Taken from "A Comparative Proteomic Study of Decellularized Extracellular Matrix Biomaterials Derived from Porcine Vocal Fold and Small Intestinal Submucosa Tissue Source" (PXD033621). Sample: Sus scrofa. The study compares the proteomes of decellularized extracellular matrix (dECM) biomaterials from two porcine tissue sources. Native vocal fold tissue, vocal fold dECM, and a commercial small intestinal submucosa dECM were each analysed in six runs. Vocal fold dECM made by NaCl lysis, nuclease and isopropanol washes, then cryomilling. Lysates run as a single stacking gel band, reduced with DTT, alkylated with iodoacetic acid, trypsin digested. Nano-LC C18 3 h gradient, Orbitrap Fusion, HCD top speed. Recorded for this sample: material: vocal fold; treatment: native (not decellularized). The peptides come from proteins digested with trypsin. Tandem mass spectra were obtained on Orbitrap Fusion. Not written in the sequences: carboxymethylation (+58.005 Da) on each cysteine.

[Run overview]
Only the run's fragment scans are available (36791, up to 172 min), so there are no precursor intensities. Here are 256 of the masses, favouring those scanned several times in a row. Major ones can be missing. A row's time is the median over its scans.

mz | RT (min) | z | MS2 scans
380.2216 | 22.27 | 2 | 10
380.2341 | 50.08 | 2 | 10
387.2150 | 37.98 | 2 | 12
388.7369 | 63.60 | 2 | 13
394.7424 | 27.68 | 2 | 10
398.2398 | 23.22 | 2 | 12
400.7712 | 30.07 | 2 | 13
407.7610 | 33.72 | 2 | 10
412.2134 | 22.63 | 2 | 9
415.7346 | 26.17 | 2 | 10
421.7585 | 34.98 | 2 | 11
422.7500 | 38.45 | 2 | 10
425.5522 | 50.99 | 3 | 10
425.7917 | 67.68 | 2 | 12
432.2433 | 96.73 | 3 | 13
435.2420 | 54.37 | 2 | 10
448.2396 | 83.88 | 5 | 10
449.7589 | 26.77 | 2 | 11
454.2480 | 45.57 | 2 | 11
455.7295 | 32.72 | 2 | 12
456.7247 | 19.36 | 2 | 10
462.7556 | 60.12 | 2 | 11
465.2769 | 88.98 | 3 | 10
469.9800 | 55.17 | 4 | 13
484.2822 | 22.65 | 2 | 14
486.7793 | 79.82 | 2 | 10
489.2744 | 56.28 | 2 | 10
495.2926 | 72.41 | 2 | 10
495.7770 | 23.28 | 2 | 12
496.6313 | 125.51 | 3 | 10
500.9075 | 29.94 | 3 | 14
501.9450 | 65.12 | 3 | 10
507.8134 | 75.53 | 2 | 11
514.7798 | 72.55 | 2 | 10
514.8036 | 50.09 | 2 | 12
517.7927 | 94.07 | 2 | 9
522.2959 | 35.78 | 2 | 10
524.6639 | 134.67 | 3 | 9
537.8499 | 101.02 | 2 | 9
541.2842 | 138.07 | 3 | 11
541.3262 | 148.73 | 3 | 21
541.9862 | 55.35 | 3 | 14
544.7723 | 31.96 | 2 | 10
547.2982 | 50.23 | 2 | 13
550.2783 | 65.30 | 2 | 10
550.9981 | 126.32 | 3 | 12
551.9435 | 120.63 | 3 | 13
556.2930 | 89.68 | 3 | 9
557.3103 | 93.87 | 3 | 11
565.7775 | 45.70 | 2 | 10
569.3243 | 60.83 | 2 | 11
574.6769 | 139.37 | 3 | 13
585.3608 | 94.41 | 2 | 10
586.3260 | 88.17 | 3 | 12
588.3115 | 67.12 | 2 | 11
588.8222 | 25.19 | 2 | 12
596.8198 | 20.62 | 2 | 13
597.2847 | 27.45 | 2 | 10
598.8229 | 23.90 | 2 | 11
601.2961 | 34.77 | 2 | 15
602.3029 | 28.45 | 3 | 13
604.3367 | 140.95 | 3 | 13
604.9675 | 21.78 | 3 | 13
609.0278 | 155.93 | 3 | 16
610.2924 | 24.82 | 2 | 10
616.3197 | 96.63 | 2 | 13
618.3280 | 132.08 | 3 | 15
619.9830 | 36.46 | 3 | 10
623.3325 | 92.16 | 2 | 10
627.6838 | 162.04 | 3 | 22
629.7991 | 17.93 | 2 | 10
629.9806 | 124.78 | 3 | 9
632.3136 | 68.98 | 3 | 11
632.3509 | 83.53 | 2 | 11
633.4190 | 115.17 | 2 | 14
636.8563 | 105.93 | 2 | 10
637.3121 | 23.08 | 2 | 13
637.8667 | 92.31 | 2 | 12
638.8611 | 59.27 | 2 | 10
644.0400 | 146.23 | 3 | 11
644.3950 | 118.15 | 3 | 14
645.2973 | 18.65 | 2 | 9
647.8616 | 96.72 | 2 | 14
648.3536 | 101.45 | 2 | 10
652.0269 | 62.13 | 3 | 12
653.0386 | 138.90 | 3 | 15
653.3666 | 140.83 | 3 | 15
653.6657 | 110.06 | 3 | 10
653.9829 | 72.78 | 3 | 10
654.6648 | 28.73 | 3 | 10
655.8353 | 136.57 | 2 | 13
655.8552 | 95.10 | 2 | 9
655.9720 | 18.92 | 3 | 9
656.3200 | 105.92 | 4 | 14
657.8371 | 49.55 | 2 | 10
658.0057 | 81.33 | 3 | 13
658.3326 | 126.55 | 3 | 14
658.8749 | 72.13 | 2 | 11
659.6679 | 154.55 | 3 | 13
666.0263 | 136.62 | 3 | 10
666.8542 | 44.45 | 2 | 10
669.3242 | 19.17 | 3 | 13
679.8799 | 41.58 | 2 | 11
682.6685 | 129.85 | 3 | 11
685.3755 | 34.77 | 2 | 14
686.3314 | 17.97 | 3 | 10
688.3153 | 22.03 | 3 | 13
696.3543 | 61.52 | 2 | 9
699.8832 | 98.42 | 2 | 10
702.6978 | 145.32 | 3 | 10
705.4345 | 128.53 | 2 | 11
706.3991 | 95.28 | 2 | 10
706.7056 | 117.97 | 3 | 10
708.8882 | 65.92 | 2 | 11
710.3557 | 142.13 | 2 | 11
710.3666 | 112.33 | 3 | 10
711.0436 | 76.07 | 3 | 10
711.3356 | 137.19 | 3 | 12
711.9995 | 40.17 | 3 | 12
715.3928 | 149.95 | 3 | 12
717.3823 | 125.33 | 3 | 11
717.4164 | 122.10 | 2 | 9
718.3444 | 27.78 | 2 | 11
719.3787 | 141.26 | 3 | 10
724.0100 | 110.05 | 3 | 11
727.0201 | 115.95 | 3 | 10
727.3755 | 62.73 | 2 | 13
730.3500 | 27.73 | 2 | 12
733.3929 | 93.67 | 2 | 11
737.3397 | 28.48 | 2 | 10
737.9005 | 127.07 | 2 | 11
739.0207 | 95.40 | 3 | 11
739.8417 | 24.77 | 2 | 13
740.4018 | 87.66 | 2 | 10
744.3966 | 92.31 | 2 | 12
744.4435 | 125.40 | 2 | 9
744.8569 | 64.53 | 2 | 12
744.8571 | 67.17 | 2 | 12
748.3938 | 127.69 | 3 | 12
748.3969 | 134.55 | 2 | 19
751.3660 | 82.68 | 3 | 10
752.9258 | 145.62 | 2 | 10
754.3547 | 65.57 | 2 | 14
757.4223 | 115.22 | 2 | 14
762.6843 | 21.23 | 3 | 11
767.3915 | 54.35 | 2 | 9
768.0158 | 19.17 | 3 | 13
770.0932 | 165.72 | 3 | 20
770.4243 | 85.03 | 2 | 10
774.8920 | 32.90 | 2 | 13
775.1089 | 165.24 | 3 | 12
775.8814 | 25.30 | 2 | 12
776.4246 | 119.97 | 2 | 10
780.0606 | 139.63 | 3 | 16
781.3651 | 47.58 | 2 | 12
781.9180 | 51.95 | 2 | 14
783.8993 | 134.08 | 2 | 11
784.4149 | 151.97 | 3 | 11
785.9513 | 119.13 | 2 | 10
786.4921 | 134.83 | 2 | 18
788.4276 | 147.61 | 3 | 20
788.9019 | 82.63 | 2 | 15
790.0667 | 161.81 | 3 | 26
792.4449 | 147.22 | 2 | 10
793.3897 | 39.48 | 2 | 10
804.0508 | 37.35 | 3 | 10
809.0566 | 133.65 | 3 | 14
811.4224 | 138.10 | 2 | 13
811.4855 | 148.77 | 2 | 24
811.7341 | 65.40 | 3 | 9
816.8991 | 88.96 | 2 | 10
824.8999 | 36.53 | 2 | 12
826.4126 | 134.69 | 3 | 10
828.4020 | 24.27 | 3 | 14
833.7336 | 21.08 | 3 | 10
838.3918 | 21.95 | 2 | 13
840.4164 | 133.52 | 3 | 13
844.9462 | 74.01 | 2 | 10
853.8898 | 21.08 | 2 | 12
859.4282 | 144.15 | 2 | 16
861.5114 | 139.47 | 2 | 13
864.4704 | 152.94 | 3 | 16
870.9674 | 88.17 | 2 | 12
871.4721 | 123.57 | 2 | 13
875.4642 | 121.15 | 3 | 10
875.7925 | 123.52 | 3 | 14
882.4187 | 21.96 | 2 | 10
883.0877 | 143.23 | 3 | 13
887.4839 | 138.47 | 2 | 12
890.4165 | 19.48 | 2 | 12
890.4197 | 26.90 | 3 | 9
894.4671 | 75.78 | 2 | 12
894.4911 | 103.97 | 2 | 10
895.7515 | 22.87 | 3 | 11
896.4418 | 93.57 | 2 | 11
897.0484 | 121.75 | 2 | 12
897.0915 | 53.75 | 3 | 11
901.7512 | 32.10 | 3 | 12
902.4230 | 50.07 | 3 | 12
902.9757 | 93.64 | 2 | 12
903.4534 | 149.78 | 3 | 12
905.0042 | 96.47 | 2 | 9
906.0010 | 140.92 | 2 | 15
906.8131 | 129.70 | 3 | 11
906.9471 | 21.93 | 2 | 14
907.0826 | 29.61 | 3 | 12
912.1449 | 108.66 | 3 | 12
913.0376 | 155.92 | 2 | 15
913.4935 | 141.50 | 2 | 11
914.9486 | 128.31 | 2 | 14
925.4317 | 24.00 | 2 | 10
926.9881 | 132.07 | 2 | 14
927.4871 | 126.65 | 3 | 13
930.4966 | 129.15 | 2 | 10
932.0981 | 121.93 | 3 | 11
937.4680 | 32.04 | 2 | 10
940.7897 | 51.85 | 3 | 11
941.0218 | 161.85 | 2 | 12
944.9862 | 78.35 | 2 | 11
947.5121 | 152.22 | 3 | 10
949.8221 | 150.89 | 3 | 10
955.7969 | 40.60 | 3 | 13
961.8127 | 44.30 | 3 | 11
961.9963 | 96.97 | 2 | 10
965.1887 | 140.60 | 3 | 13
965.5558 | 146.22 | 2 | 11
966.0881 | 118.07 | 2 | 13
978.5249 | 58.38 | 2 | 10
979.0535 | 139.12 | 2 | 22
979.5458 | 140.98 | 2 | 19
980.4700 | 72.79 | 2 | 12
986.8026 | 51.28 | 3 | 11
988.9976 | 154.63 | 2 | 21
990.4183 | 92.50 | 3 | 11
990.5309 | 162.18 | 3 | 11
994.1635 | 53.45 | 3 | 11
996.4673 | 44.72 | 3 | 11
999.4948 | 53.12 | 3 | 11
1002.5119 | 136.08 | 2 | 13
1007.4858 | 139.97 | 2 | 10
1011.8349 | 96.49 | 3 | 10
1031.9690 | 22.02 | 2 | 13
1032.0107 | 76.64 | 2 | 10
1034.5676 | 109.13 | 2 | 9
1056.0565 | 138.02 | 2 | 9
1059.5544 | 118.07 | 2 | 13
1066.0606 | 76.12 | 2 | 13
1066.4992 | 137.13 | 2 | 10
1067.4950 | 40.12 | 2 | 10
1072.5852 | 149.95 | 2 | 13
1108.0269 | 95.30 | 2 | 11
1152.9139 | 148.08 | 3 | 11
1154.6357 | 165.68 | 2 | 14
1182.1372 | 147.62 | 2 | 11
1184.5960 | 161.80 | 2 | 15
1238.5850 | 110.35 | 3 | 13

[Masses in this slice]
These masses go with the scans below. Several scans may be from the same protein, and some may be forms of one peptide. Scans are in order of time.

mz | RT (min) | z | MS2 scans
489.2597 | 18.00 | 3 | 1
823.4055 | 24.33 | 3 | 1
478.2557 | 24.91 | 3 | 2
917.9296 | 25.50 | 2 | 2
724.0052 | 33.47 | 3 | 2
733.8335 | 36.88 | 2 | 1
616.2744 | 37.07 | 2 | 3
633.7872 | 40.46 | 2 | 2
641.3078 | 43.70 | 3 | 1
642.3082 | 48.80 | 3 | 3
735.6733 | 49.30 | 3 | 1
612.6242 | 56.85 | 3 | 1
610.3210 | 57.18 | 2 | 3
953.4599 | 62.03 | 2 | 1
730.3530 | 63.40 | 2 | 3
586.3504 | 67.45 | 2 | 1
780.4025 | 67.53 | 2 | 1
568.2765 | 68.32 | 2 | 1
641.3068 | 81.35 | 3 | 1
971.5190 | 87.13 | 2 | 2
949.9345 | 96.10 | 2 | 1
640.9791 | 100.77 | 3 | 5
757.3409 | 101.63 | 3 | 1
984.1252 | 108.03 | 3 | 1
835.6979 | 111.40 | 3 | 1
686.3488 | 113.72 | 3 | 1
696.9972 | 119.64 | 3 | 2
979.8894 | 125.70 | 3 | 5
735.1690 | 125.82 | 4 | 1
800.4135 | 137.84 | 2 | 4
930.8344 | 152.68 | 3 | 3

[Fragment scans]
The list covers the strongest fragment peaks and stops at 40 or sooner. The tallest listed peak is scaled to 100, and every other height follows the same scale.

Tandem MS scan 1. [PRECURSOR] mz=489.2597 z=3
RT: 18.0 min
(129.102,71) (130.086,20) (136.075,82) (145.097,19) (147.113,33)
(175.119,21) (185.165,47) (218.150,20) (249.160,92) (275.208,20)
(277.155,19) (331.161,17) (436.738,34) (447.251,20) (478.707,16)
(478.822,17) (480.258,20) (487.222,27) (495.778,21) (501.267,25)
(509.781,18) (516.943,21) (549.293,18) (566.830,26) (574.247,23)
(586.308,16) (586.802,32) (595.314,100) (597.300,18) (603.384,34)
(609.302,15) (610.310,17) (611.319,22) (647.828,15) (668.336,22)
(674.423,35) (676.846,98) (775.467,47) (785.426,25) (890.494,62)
Shortlist:
#1 IYGNQDTASQLKK - 99%
Assigned peaks:
129.102  y1-H2O+
130.086  y1-NH3+
136.075  immonium Y
147.113  y1+
249.160  a2+
275.208  y2+
277.155  b2+
501.267  y9-NH3++
509.781  y9++
586.308  y11-H2O++
586.802  y11-NH3++
595.314  y11++
603.384  y5+
668.336  y12-NH3++
674.423  y6+
676.846  y12++
775.467  y7+
890.494  y8+

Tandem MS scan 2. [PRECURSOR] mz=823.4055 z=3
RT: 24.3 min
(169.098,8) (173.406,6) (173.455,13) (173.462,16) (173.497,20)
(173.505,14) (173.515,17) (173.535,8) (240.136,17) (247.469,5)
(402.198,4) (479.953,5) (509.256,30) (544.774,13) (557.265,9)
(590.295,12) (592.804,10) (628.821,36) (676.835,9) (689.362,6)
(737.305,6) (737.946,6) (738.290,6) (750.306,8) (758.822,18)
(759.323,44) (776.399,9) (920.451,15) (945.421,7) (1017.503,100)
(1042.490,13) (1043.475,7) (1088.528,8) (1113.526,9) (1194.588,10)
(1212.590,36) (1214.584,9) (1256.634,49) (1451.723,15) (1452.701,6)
Shortlist:
#1 AVKDGEGPASGSGVPAAPGSSVGQGGGSK - 90%
Assigned peaks:
169.098  int PA
240.136  int PAA
509.256  y12++
544.774  y13++
557.265  b13++
590.295  y7+
628.821  y15++
689.362  y8+
776.399  y9+
920.451  y11+
1017.503  y12+
1113.526  b13+
1194.588  b14-H2O+
1212.590  b14+
1256.634  y15+
1451.723  b17+

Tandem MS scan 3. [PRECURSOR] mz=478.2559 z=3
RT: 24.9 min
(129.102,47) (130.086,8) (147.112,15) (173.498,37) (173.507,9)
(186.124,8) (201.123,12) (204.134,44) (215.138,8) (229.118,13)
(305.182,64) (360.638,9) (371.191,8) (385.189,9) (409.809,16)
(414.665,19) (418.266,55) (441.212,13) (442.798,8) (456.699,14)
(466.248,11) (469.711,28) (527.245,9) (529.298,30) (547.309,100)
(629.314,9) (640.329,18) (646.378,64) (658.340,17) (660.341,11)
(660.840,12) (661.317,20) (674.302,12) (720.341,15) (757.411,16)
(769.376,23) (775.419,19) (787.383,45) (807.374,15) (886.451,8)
Shortlist:
#1 IKEEGTEVELTGK - 99%
Assigned peaks:
129.102  y1-H2O+
130.086  y1-NH3+
147.112  y1+
186.124  y2-H2O+
201.123  y4-NH3++
204.134  y2+
215.138  int LT
229.118  int EV
305.182  y3+
385.189  b7-H2O++
418.266  y4+
529.298  y5-H2O+
547.309  y5+
640.329  b6-H2O+
646.378  y6+
658.340  b6+
660.341  y12++
660.840  y12++ 13C
757.411  y7-H2O+
769.376  b7-H2O+
775.419  y7+
787.383  b7+
886.451  b8+

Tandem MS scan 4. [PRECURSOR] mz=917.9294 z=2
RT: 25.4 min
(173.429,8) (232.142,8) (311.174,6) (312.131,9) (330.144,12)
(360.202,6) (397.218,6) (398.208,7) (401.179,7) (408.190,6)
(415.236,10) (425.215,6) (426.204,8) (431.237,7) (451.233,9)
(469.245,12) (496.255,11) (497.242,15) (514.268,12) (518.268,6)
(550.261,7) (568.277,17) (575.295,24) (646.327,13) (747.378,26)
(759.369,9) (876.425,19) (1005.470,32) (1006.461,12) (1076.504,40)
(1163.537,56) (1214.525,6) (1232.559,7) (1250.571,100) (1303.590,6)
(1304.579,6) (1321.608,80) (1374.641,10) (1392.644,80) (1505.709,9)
Shortlist:
#1 AGNSLAASSAEETAGSAQGR - 99%
Assigned peaks:
232.142  y2+
312.131  b4-H2O+
330.144  b4+
360.202  y3+
425.215  b5-H2O+
426.204  b5-NH3+
431.237  y4+
496.255  b6-H2O+
497.242  b6-NH3+
514.268  b6+
518.268  y5+
568.277  b7-NH3+
575.295  y6+
646.327  y7+
747.378  y8+
759.369  b9+
876.425  y9+
1005.470  y10+
1076.504  y11+
1163.537  y12+
1232.559  y13-H2O+
1250.571  y13+
1303.590  y14-H2O+
1304.579  y14-NH3+
1321.608  y14+
1374.641  y15-H2O+
1392.644  y15+

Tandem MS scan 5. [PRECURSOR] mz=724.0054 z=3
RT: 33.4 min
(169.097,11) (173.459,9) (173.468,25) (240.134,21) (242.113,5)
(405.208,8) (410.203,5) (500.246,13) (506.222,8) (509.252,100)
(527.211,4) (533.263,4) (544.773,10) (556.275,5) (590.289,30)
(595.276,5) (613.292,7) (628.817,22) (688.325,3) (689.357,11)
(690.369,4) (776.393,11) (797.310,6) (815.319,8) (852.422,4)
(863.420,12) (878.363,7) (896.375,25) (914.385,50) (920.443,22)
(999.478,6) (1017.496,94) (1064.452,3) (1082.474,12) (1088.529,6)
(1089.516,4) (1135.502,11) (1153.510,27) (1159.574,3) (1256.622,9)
Relative to scan 2, the neutral mass is about 298.20 Da lighter. Recurring here: scan 2's y8+, y9+, y11+, y12+, y12++, y13++, y15+ and y15++. Shifted by that mass: that scan's b13+ to 815.319 (b10+ here), b14+ to 914.385 (b11+ here), b17+ to 1153.510 (b14+ here).
Shortlist:
#1 DGEGPASGSGVPAAPGSSVGQGGGSK - 99%
Assigned peaks:
169.097  int PA
240.134  int PAA
242.113  int PGS
405.208  y5+
500.246  y12-H2O++
509.252  y12++
527.211  b6+
533.263  y6+
544.773  y13++
590.289  y7+
628.817  y15++
689.357  y8+
776.393  y9+
797.310  b10-H2O+
815.319  b10+
863.420  y10+
896.375  b11-H2O+
914.385  b11+
920.443  y11+
999.478  y24++
1017.496  y12+
1064.452  b13-H2O+
1082.474  b13+
1088.529  y13+
1135.502  b14-H2O+
1153.510  b14+
1159.574  y14+
1256.622  y15+

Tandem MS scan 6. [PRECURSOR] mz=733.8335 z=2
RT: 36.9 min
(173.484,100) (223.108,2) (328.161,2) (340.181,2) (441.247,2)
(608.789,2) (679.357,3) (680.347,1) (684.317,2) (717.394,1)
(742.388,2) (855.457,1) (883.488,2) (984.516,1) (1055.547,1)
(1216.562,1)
Shortlist:
#1 SYCAEIAHNVSSK - 90%
Assigned peaks:
223.108  a2+
608.789  y11++
742.388  y7+
855.457  y8+
984.516  y9+
1055.547  y10+
1216.562  y11+

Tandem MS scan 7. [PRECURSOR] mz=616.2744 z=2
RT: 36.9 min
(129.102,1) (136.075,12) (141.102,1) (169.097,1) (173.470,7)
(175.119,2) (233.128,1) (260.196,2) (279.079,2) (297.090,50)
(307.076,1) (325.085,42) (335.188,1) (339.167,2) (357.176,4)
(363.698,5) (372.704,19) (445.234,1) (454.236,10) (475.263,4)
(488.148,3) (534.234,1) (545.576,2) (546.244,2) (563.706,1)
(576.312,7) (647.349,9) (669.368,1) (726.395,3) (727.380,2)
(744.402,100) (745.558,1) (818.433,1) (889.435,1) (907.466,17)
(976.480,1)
Shortlist:
#1 CYYPATSVNR - 99%
Assigned peaks:
136.075  immonium Y
141.102  int PA-CO
169.097  int PA
175.119  y1+
297.090  a2+
307.076  b2-H2O+
325.085  b2+
357.176  int PATS
363.698  y7-H2O++
372.704  y7++
445.234  y8-H2O++
454.236  y8++
475.263  y4+
488.148  b3+
576.312  y5+
647.349  y6+
726.395  y7-H2O+
727.380  y7-NH3+
744.402  y7+
907.466  y8+

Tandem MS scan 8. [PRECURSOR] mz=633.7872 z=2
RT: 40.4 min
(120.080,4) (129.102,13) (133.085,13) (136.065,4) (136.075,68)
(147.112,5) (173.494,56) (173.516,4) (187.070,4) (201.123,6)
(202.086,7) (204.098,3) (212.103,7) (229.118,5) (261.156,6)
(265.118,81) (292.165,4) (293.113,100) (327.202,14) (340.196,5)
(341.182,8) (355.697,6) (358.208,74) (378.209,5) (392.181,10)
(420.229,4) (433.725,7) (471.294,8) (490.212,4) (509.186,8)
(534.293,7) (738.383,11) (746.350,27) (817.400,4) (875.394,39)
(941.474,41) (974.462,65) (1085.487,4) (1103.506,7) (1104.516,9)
Shortlist:
#1 YEVENCLPNK - 99%
Assigned peaks:
129.102  y1-H2O+
136.075  immonium Y
147.112  y1+
201.123  int EV-CO
212.103  int PN
229.118  int EV
261.156  y2+
265.118  a2+
293.113  b2+
340.196  y3-H2O+
341.182  y3-NH3+
358.208  y3+
392.181  b3+
471.294  y4+
746.350  y6+
875.394  y7+
974.462  y8+
1085.487  y9-H2O+
1103.506  y9+
1104.516  y9+ 13C

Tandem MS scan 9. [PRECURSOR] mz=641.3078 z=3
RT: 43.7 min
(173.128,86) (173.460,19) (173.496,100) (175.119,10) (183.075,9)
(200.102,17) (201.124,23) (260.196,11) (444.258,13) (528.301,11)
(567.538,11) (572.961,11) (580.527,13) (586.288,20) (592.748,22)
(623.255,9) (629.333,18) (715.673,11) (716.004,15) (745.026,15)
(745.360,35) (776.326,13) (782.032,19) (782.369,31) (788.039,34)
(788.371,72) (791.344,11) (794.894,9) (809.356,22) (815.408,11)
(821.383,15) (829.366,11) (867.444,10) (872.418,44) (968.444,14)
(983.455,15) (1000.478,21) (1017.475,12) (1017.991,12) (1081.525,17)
Shortlist:
#1 EVYM(+15.99)GNVLQGGEGQAPTR - 90%
Assigned peaks:
175.119  y1+
201.124  a2+
444.258  y4+
629.333  y6+
791.344  b7-H2O+
809.356  b7+
815.408  y8+
872.418  y9+
983.455  y10-NH3+
1000.478  y10+

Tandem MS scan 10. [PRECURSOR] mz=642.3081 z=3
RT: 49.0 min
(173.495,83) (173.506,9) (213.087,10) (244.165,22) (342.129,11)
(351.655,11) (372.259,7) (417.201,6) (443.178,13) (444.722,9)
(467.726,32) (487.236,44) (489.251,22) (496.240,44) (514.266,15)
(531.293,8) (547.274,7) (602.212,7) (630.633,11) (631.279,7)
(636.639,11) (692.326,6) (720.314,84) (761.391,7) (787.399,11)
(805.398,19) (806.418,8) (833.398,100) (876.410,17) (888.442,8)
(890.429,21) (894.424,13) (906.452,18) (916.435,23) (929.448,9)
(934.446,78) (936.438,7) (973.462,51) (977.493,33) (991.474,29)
Shortlist:
#1 GFLSSSSLHGHM(+15.99)QVHER - 30%
#2 LDSELKNMEDLVEDFK - 10%
Assigned peaks, assuming the first:
467.726  y7-H2O++
487.236  b10++
636.639  precursor-NH3+++
761.391  b8-H2O+
888.442  y7-CH4SO+
916.435  b9+
934.446  y16++
973.462  b10+

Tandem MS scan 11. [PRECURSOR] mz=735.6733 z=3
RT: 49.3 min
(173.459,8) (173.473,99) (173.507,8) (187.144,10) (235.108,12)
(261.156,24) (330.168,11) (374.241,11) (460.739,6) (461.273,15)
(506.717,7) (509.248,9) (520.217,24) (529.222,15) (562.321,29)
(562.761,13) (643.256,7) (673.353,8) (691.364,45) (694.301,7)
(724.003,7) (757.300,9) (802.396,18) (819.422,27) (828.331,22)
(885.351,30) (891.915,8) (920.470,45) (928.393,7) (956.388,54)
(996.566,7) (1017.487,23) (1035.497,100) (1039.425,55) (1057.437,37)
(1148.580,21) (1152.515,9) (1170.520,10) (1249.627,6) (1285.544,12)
Shortlist:
#1 DFGAHDNAGATLDTQETSLGGK - 99%
Assigned peaks:
235.108  a2+
261.156  y3+
330.168  int TLD
374.241  y4+
460.739  y9++
461.273  y5+
509.248  y10-H2O++
520.217  b11-H2O++
529.222  b11++
562.321  y6+
673.353  y7-H2O+
691.364  y7+
802.396  y8-NH3+
819.422  y8+
828.331  b8+
885.351  b9+
920.470  y9+
928.393  a10+
956.388  b10+
1017.487  y10-H2O+
1035.497  y10+
1039.425  b11-H2O+
1057.437  b11+
1148.580  y11+
1152.515  b12-H2O+
1170.520  b12+
1249.627  y12+
1285.544  b13+

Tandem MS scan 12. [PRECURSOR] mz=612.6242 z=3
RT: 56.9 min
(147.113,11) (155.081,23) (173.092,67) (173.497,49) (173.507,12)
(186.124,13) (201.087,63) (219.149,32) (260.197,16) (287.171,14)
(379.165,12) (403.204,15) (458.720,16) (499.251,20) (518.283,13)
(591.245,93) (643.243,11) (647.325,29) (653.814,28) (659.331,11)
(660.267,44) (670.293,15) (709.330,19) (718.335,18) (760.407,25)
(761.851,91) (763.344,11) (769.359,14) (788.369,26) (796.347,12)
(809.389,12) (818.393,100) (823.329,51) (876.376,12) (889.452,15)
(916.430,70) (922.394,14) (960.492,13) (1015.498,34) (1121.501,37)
Shortlist:
#1 AELSEGKCAELEEELK - 99%
Assigned peaks:
147.113  y1+
173.092  a2+
186.124  int GK
201.087  b2+
260.197  y2+
518.283  y4+
647.325  y5+
653.814  y11++
709.330  y12-H2O++
718.335  y12++
760.407  y6+
761.851  y13++
809.389  y14-H2O++
818.393  y14++
876.376  b8+
889.452  y7+
960.492  y8+
1121.501  y9+

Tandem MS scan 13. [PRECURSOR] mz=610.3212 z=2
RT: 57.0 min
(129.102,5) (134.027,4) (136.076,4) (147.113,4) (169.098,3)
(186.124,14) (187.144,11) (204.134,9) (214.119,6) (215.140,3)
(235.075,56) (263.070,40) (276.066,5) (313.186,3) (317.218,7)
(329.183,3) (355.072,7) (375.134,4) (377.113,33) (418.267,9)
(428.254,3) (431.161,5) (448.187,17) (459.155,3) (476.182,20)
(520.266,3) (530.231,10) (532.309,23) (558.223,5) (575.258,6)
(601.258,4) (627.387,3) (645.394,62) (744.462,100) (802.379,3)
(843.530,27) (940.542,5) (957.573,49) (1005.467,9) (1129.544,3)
Shortlist:
#1 TCNVVINTLGK - 99%
Assigned peaks:
129.102  y1-H2O+
147.113  y1+
186.124  y2-H2O+
187.144  int TL-CO
204.134  y2+
214.119  int NV
215.140  int TL
235.075  a2+
263.070  b2+
276.066  int CN
313.186  int NVV
317.218  y3+
329.183  int INT
375.134  int CNV
377.113  b3+
418.267  y4+
428.254  int VINT
448.187  a4+
459.155  b4-NH3+
476.182  b4+
532.309  y5+
558.223  b5-NH3+
627.387  y6-H2O+
645.394  y6+
744.462  y7+
802.379  b7+
843.530  y8+
940.542  y9-NH3+
957.573  y9+

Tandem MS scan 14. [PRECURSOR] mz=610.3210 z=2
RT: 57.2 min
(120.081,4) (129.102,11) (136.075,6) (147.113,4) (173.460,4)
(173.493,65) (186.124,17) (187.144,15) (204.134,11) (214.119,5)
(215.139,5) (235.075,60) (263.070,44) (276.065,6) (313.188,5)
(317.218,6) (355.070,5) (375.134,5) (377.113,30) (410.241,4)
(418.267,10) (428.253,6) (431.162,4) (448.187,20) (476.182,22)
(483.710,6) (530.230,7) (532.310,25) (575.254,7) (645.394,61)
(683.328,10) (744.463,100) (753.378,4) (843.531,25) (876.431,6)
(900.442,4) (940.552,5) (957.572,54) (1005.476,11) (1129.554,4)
Same precursor as scan 13 and at about the same time. The peaks in common include scan 13's y2+, y3+, y4+, y5+, y6+, y7+, y8+ and y9+.
Shortlist:
#1 TCNVVINTLGK - 99%
Assigned peaks:
129.102  y1-H2O+
147.113  y1+
186.124  y2-H2O+
187.144  int TL-CO
204.134  y2+
214.119  int NV
215.139  int TL
235.075  a2+
263.070  b2+
276.065  int CN
313.188  int NVV
317.218  y3+
375.134  int CNV
377.113  b3+
418.267  y4+
428.253  int VINT
448.187  a4+
476.182  b4+
532.310  y5+
575.254  b5+
645.394  y6+
744.463  y7+
843.531  y8+
940.552  y9-NH3+
957.572  y9+

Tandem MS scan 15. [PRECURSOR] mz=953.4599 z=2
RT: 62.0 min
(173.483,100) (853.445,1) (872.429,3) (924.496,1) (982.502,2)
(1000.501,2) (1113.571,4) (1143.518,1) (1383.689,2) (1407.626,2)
Shortlist:
#1 EVYMGNVLQGGEGQAPTR - 60%
Assigned peaks:
872.429  y9+
1113.571  y11+
1383.689  y14+

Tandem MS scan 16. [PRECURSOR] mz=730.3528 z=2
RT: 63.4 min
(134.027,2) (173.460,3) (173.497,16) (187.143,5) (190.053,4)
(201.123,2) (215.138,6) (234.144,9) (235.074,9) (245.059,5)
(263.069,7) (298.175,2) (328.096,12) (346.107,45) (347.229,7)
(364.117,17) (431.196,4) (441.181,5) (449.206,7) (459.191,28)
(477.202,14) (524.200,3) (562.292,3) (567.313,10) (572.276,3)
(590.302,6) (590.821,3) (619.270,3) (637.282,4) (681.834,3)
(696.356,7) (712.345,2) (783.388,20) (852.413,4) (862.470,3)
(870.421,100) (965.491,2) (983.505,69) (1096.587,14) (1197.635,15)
Shortlist:
#1 CTTLISSEGYISK - 99%
Assigned peaks:
134.027  a1+
187.143  int TL-CO
201.123  int IS
215.138  int TL
234.144  y2+
235.074  a2+
245.059  b2-H2O+
263.069  b2+
346.107  b3-H2O+
347.229  y3+
364.117  b3+
449.206  a4+
459.191  b4-H2O+
477.202  b4+
567.313  y5+
572.276  b5-H2O+
696.356  y6+
783.388  y7+
852.413  y8-H2O+
870.421  y8+
965.491  y9-H2O+
983.505  y9+
1096.587  y10+
1197.635  y11+

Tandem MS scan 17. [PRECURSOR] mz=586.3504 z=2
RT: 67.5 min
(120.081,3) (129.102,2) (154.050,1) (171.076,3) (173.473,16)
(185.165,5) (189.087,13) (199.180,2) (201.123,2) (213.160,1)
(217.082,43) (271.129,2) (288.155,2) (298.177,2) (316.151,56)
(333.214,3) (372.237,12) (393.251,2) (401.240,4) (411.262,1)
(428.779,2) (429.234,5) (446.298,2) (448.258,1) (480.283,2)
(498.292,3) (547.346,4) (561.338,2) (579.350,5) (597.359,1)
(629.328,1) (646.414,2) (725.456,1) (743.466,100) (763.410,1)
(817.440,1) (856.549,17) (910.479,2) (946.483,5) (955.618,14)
Shortlist:
#1 SEVIPVTISVK - 99%
Assigned peaks:
129.102  y1-H2O+
185.165  int VI-CO
189.087  a2+
201.123  int VT
213.160  int VI
217.082  b2+
288.155  a3+
298.177  int PVT
316.151  b3+
333.214  y3+
372.237  y7++
401.240  a4+
411.262  int IPVT
428.779  y8++
429.234  b4+
446.298  y4+
498.292  int PVTIS
547.346  y5+
597.359  int PVTISV
646.414  y6+
725.456  y7-H2O+
743.466  y7+
856.549  y8+
955.618  y9+

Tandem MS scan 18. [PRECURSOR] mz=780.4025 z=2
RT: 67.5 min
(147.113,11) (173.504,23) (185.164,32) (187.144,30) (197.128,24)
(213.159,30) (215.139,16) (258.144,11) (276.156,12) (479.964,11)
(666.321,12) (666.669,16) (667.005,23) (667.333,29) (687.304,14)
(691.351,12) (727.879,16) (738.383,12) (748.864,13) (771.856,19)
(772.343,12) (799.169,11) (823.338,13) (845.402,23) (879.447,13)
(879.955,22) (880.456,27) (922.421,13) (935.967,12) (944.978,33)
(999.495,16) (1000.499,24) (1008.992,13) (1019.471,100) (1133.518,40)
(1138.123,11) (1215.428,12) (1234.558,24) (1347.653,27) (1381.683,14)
Shortlist:
#1 IVLTNPVCTEVGEK - 99%
Assigned peaks:
147.113  y1+
185.164  a2+
187.144  int LT-CO
197.128  int PV
213.159  b2+
215.139  int LT
258.144  y2-H2O+
276.156  y2+
687.304  int PVCTEV
823.338  y7+
880.456  b8-H2O+
922.421  y8+
1019.471  y9+
1133.518  y10+
1234.558  y11+
1347.653  y12+

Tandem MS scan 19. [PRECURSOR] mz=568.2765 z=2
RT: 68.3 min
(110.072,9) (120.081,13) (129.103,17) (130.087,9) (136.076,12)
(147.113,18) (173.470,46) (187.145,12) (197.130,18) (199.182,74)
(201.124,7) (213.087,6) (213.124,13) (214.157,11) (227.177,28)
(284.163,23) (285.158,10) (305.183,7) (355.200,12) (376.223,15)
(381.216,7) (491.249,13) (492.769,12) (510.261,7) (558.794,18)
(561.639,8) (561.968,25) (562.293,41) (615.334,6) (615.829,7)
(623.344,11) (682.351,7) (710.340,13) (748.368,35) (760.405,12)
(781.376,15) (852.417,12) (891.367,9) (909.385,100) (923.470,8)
Shortlist:
#1 LLCWADAGTK - 99%
Assigned peaks:
129.103  y1-H2O+
130.087  y1-NH3+
147.113  y1+
199.182  a2+
227.177  b2+
305.183  y3+
376.223  y4+
491.249  y5+
562.293  y6+
748.368  y7+
891.367  y8-H2O+
909.385  y8+
Apparently also in the isolation window: QLETIDQLHLEYAK (3+, m/z 567.63): y3+ 381.216, y4+ 510.261, y5+ 623.344, y6+ 760.405

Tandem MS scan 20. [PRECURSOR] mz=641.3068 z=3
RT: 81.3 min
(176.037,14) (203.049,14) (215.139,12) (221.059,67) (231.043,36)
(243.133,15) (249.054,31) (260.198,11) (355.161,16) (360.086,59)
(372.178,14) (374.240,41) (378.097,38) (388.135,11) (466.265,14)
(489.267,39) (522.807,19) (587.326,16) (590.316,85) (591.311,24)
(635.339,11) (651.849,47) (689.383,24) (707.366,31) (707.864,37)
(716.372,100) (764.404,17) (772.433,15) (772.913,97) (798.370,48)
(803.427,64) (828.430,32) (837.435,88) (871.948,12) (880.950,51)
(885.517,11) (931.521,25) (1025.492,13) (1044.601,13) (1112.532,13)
Shortlist:
#1 CSELEEELKNVTN(+0.98)NLK - 90%
#2 CSELEEELKNVTNN(+0.98)LK - 5%
Assigned peaks, assuming the first:
215.139  int EL-CO
221.059  a2+
231.043  b2-H2O+
243.133  int EL
249.054  b2+
260.198  y2+
360.086  b3-H2O+
372.178  int ELE
374.240  y3+
378.097  b3+
388.135  int EEE
466.265  y8++
489.267  y4+
522.807  y9++
587.326  y10++
590.316  y5+
651.849  y11++
689.383  y6+
707.366  y12-H2O++
707.864  y12-NH3++
716.372  y12++
764.404  y13-NH3++
772.913  y13++
803.427  y7+
828.430  y14-H2O++
837.435  y14++
871.948  y15-H2O++
880.950  y15++
931.521  y8+
1044.601  y9+

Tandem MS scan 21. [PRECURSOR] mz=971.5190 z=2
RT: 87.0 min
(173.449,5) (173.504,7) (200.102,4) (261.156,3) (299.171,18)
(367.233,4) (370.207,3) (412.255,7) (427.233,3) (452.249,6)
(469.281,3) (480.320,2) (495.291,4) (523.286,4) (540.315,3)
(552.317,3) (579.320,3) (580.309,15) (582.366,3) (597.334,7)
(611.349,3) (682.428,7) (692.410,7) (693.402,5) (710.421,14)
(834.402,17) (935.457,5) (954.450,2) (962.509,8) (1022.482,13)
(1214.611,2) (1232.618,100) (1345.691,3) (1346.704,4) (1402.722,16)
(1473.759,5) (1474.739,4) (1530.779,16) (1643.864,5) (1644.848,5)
Shortlist:
#1 QAVLGAGLPISTPCTTINK - 99%
Assigned peaks:
200.102  b2+
261.156  y2+
299.171  b3+
412.255  b4+
452.249  b5-NH3+
469.281  b5+
523.286  b6-NH3+
540.315  b6+
579.320  b7-H2O+
580.309  b7-NH3+
597.334  b7+
682.428  a8+
692.410  b8-H2O+
710.421  b8+
834.402  y7+
935.457  y8+
962.509  precursor-H2O++
1022.482  y9+
1214.611  y11-H2O+
1232.618  y11+
1345.691  y12+
1346.704  y12+ 13C
1402.722  y13+
1473.759  y14+
1530.779  y15+
1643.864  y16+

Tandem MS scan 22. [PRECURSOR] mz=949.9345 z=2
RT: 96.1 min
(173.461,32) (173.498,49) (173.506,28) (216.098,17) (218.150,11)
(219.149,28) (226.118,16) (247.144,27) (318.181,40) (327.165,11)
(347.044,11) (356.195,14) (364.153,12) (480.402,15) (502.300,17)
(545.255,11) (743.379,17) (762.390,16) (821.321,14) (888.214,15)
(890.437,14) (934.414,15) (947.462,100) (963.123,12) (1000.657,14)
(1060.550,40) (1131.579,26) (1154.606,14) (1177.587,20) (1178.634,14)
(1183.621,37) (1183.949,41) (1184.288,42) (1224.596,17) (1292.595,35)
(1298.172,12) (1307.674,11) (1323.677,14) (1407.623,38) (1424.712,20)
Shortlist:
#1 GSVTFDCALGQEMANVAK - 99%
Assigned peaks:
218.150  y2+
226.118  b3-H2O+
327.165  b4-H2O+
356.195  int ANVA
364.153  int TFD
502.300  y5+
762.390  y7+
821.321  b8-H2O+
890.437  y8+
934.414  b9-H2O+
947.462  y9+
1060.550  y10+
1131.579  y11+
1292.595  y12+
1407.623  y13+

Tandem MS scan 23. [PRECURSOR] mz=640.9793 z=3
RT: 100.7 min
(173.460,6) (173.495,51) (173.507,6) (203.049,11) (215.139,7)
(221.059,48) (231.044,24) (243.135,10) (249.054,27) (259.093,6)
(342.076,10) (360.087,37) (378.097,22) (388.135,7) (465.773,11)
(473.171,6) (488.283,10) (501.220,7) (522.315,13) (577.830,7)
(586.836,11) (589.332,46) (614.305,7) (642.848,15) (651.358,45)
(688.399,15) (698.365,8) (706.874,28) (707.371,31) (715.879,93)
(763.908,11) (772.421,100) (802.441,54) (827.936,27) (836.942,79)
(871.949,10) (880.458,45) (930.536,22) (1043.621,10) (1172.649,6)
Relative to scan 20, the neutral mass is about 0.98 Da lighter. Shared peaks include scan 20's b2+ and b3+. Moved by the same mass: that scan's y4+ to 488.283, y5+ to 589.332, y6+ to 688.399, y7+ to 802.441, y8+ to 930.536.
Shortlist:
#1 CSELEEELKNVTNNLK - 99%
Assigned peaks:
215.139  int EL-CO
221.059  a2+
231.044  b2-H2O+
243.135  int EL
249.054  b2+
259.093  int EE
360.087  b3-H2O+
378.097  b3+
388.135  int EEE
465.773  y8++
473.171  b4-H2O+
488.283  y4+
501.220  int ELEE
522.315  y9++
577.830  y10-H2O++
586.836  y10++
589.332  y5+
642.848  y11-NH3++
651.358  y11++
688.399  y6+
706.874  y12-H2O++
707.371  y12-NH3++
715.879  y12++
763.908  y13-NH3++
772.421  y13++
802.441  y7+
827.936  y14-H2O++
836.942  y14++
871.949  y15-NH3++
880.458  y15++
930.536  y8+
1043.621  y9+

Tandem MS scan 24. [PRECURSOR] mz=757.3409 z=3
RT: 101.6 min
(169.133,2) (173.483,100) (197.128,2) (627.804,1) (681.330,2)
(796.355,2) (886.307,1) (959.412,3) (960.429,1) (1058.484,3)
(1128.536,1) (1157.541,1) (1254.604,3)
Shortlist:
#1 CWTDNGPAIPVVYDYGDAQK - 90%
Assigned peaks:
627.804  y11++
681.330  y6+
796.355  y7+
886.307  b8-NH3+
959.412  y8+
1058.484  y9+
1157.541  y10+
1254.604  y11+

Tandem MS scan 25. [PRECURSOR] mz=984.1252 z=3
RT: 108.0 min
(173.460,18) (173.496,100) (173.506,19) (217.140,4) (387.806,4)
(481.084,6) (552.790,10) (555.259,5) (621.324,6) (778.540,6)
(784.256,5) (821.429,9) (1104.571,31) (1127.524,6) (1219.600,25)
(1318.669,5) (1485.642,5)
Shortlist:
#1 APGIDSGLDATEAGDDFVDPWTVQTSSAK - 90%
Assigned peaks:
552.790  y10++
621.324  y6+
1104.571  y10+
1127.524  b12+
1219.600  y11+
1318.669  y12+
1485.642  b16+

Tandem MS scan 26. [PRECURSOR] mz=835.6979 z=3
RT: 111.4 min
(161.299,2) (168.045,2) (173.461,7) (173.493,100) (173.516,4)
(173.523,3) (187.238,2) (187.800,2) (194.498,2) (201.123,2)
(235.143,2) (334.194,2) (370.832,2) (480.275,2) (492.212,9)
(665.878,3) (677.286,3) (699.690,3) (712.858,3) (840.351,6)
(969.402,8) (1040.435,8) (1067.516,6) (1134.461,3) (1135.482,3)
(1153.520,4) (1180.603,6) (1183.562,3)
Shortlist:
#1 VYDYYETAEFAIAEYNAPCSK - 90%
Assigned peaks:
235.143  a2+
492.212  y4+
677.286  y6+
840.351  y7+
969.402  y8+
1040.435  y9+
1134.461  b9+
1153.520  y10+

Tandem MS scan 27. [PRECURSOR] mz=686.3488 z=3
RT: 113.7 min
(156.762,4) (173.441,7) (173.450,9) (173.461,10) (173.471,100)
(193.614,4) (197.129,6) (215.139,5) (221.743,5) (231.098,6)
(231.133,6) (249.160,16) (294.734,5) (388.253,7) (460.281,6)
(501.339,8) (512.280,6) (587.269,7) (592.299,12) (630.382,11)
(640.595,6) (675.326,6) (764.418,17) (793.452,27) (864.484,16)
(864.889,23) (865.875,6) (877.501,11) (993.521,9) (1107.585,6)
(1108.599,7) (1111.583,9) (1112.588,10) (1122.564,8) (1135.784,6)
Shortlist:
#1 YITDVLTEEEAYEILQK - 99%
Assigned peaks:
249.160  a2+
388.253  y3+
501.339  y4+
592.299  b5+
630.382  y5+
793.452  y6+
864.484  y7+
993.521  y8+
1122.564  y9+

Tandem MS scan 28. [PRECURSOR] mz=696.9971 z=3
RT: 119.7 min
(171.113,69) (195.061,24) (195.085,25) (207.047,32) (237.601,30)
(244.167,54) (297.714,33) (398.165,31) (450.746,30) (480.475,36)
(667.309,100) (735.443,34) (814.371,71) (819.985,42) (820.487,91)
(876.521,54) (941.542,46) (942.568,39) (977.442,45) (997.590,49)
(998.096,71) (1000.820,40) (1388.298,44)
Shortlist:
#1 SAILDSDEPLAYFYDDVR - 35%
#2 HGVFVGSAM(+15.99)RSESTAAAEHK at M+1 - 5%
Assigned peaks, assuming the first:
244.167  a3+
667.309  y5+
814.371  y6+
977.442  y7+

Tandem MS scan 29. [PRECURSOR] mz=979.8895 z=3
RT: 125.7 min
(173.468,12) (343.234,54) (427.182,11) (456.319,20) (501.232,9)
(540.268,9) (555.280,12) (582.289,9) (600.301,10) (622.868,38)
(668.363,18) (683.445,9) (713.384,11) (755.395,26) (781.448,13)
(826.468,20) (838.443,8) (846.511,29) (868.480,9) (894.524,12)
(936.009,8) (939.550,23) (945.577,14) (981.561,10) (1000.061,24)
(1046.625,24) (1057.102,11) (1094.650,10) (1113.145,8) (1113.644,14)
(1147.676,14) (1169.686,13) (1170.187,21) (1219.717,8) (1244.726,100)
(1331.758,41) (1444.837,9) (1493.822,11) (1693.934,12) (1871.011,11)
Shortlist:
#1 AVDQSVLLLKPEAELSPTTVYNLLPVK - 99%
Assigned peaks:
343.234  y3+
427.182  int PEAE
456.319  y4+
501.232  b5+
540.268  int PEAEL
582.289  b6-H2O+
600.301  b6+
622.868  y11++
683.445  y6+
713.384  b7+
826.468  b8+
846.511  y7+
936.009  y17++
939.550  b9+
945.577  y8+
1000.061  y18++
1046.625  y9+
1113.145  y20++
1113.644  y20++ 13C
1147.676  y10+
1169.686  y21++
1170.187  y21++ 13C
1244.726  y11+
1331.758  y12+
1444.837  y13+
1493.822  b14+
1693.934  b16+
1871.011  y17+

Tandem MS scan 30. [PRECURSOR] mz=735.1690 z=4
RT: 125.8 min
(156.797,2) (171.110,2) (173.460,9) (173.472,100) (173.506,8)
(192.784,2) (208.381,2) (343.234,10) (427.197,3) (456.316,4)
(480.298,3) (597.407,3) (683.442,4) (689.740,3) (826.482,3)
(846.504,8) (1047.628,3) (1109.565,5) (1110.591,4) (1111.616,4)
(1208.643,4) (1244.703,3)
The same neutral mass as scan 29, at another charge and at about the same time. Recurring here: scan 29's b8+, y3+, y4+, y6+, y7+ and y11+.
Shortlist:
#1 AVDQSVLLLKPEAELSPTTVYNLLPVK - 90%
Assigned peaks:
171.110  b2+
343.234  y3+
456.316  y4+
683.442  y6+
826.482  b8+
846.504  y7+
1244.703  y11+

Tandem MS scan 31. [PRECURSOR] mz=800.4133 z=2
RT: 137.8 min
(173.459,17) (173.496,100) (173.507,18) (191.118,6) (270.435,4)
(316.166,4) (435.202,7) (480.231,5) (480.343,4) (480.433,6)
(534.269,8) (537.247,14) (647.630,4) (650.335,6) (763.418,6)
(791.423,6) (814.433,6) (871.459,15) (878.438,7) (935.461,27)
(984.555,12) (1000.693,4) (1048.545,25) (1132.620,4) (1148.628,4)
Shortlist:
#1 AFFSVLGDLLGSAM(+15.99)R - 99%
Assigned peaks:
191.118  a2+
435.202  b4-H2O+
480.231  y4+
534.269  b5-H2O+
537.247  y5+
650.335  y6+
763.418  y7+
791.423  precursor-H2O++
878.438  y8+
935.461  y9+
984.555  y10-CH4SO+
1048.545  y10+

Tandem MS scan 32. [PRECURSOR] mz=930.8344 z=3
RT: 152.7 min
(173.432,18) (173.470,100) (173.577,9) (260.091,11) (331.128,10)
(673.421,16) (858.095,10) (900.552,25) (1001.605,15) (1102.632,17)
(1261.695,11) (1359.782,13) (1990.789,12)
Shortlist:
#1 SGDAPITVGQLGTAYVSATTGAVATALGLK - 60%
Assigned peaks:
260.091  b3+
331.128  b4+
673.421  y7+
900.552  y10+
1001.605  y11+
1102.632  y12+
1359.782  y15+

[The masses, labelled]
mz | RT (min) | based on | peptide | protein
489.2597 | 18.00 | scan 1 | IYGNQDTASQLKK | ITIH2
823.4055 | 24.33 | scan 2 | AVKDGEGPASGSGVPAAPGSSVGQGGGSK | Polymeric immunoglobulin receptor (Q9N2H7)
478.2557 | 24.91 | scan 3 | IKEEGTEVELTGK | A2M
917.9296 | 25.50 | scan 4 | AGNSLAASSAEETAGSAQGR | LAMB2
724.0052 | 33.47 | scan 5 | DGEGPASGSGVPAAPGSSVGQGGGSK | Polymeric immunoglobulin receptor (Q9N2H7)
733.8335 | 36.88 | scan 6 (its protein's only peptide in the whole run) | SYCAEIAHNVSSK | RPL32 (rests on one peptide)
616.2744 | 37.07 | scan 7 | CYYPATSVNR | Polymeric immunoglobulin receptor (Q9N2H7)
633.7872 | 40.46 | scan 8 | YEVENCLPNK | A2M
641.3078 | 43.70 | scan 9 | EVYM(+15.99)GNVLQGGEGQAPTR | ACAT1
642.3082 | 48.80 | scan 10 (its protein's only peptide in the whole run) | GFLSSSSLHGHM(+15.99)QVHER (only a guess) | Zinc finger protein 521 (A0A8D1JJM7), if the peptide is right (rests on one peptide)
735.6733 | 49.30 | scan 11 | DFGAHDNAGATLDTQETSLGGK | Polymeric immunoglobulin receptor (Q9N2H7)
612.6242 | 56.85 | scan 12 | AELSEGKCAELEEELK | TPM1
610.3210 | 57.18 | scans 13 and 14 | TCNVVINTLGK | Polymeric immunoglobulin receptor (Q9N2H7)
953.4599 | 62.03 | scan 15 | EVYMGNVLQGGEGQAPTR (uncertain) | ACAT1, if the peptide is right
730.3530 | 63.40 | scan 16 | CTTLISSEGYISK | Polymeric immunoglobulin receptor (Q9N2H7)
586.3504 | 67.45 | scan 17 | SEVIPVTISVK | ACAT1
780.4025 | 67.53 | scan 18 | IVLTNPVCTEVGEK | EIF2S3
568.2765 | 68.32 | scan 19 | LLCWADAGTK | NID2
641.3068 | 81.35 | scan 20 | CSELEEELKNVTN(+0.98)NLK (site uncertain) | a variant or close relative of TPM1
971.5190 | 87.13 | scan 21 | QAVLGAGLPISTPCTTINK | ACAT1
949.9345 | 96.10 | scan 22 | GSVTFDCALGQEMANVAK | Polymeric immunoglobulin receptor (Q9N2H7)
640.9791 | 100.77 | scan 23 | CSELEEELKNVTNNLK | a variant or close relative of TPM1
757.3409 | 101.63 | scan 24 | CWTDNGPAIPVVYDYGDAQK | ITLN2
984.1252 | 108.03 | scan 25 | APGIDSGLDATEAGDDFVDPWTVQTSSAK | WARS1
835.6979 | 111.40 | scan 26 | VYDYYETAEFAIAEYNAPCSK | A2M
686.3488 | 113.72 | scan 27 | YITDVLTEEEAYEILQK | L-fuconate dehydratase (A0A8D0X955)
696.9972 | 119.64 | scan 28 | SAILDSDEPLAYFYDDVR (only a guess) | ACSL1, if the peptide is right
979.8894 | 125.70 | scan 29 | AVDQSVLLLKPEAELSPTTVYNLLPVK | A2M
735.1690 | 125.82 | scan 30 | AVDQSVLLLKPEAELSPTTVYNLLPVK | A2M
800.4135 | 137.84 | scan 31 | AFFSVLGDLLGSAM(+15.99)R | A2M
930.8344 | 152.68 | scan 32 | SGDAPITVGQLGTAYVSATTGAVATALGLK (uncertain) | Sidoreflexin (A0A480IUJ2), if the peptide is right

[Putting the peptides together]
- Scans 2, 5, 7, 11, 13, 14, 16 and 22: 7 peptides of Polymeric immunoglobulin receptor (Q9N2H7). These scans cover residues 40-49, 64-76, 247-264, 274-284, 604-632 and 685-706 of its 758 residues.
- Scans 3, 8, 26, 29, 30 and 31: 5 peptides of Alpha-2-macroglobulin (A2M, A0A8D1N1B1). These scans cover residues 374-386, 606-615, 647-673, 999-1013 and 1501-1521 of its 1526 residues.
- Scans 9, 17 and 21: 3 peptides of Acetyl-CoA acetyltransferase, mitochondrial (ACAT1, A0A4X1UUQ1). These scans cover residues 87-123 and 232-242 of its 426 residues. Scan 15 may belong here too.
- Scans 12, 20 and 23: 2 peptides of Tropomyosin alpha-1 chain (TPM1, P42639) or of its close relatives.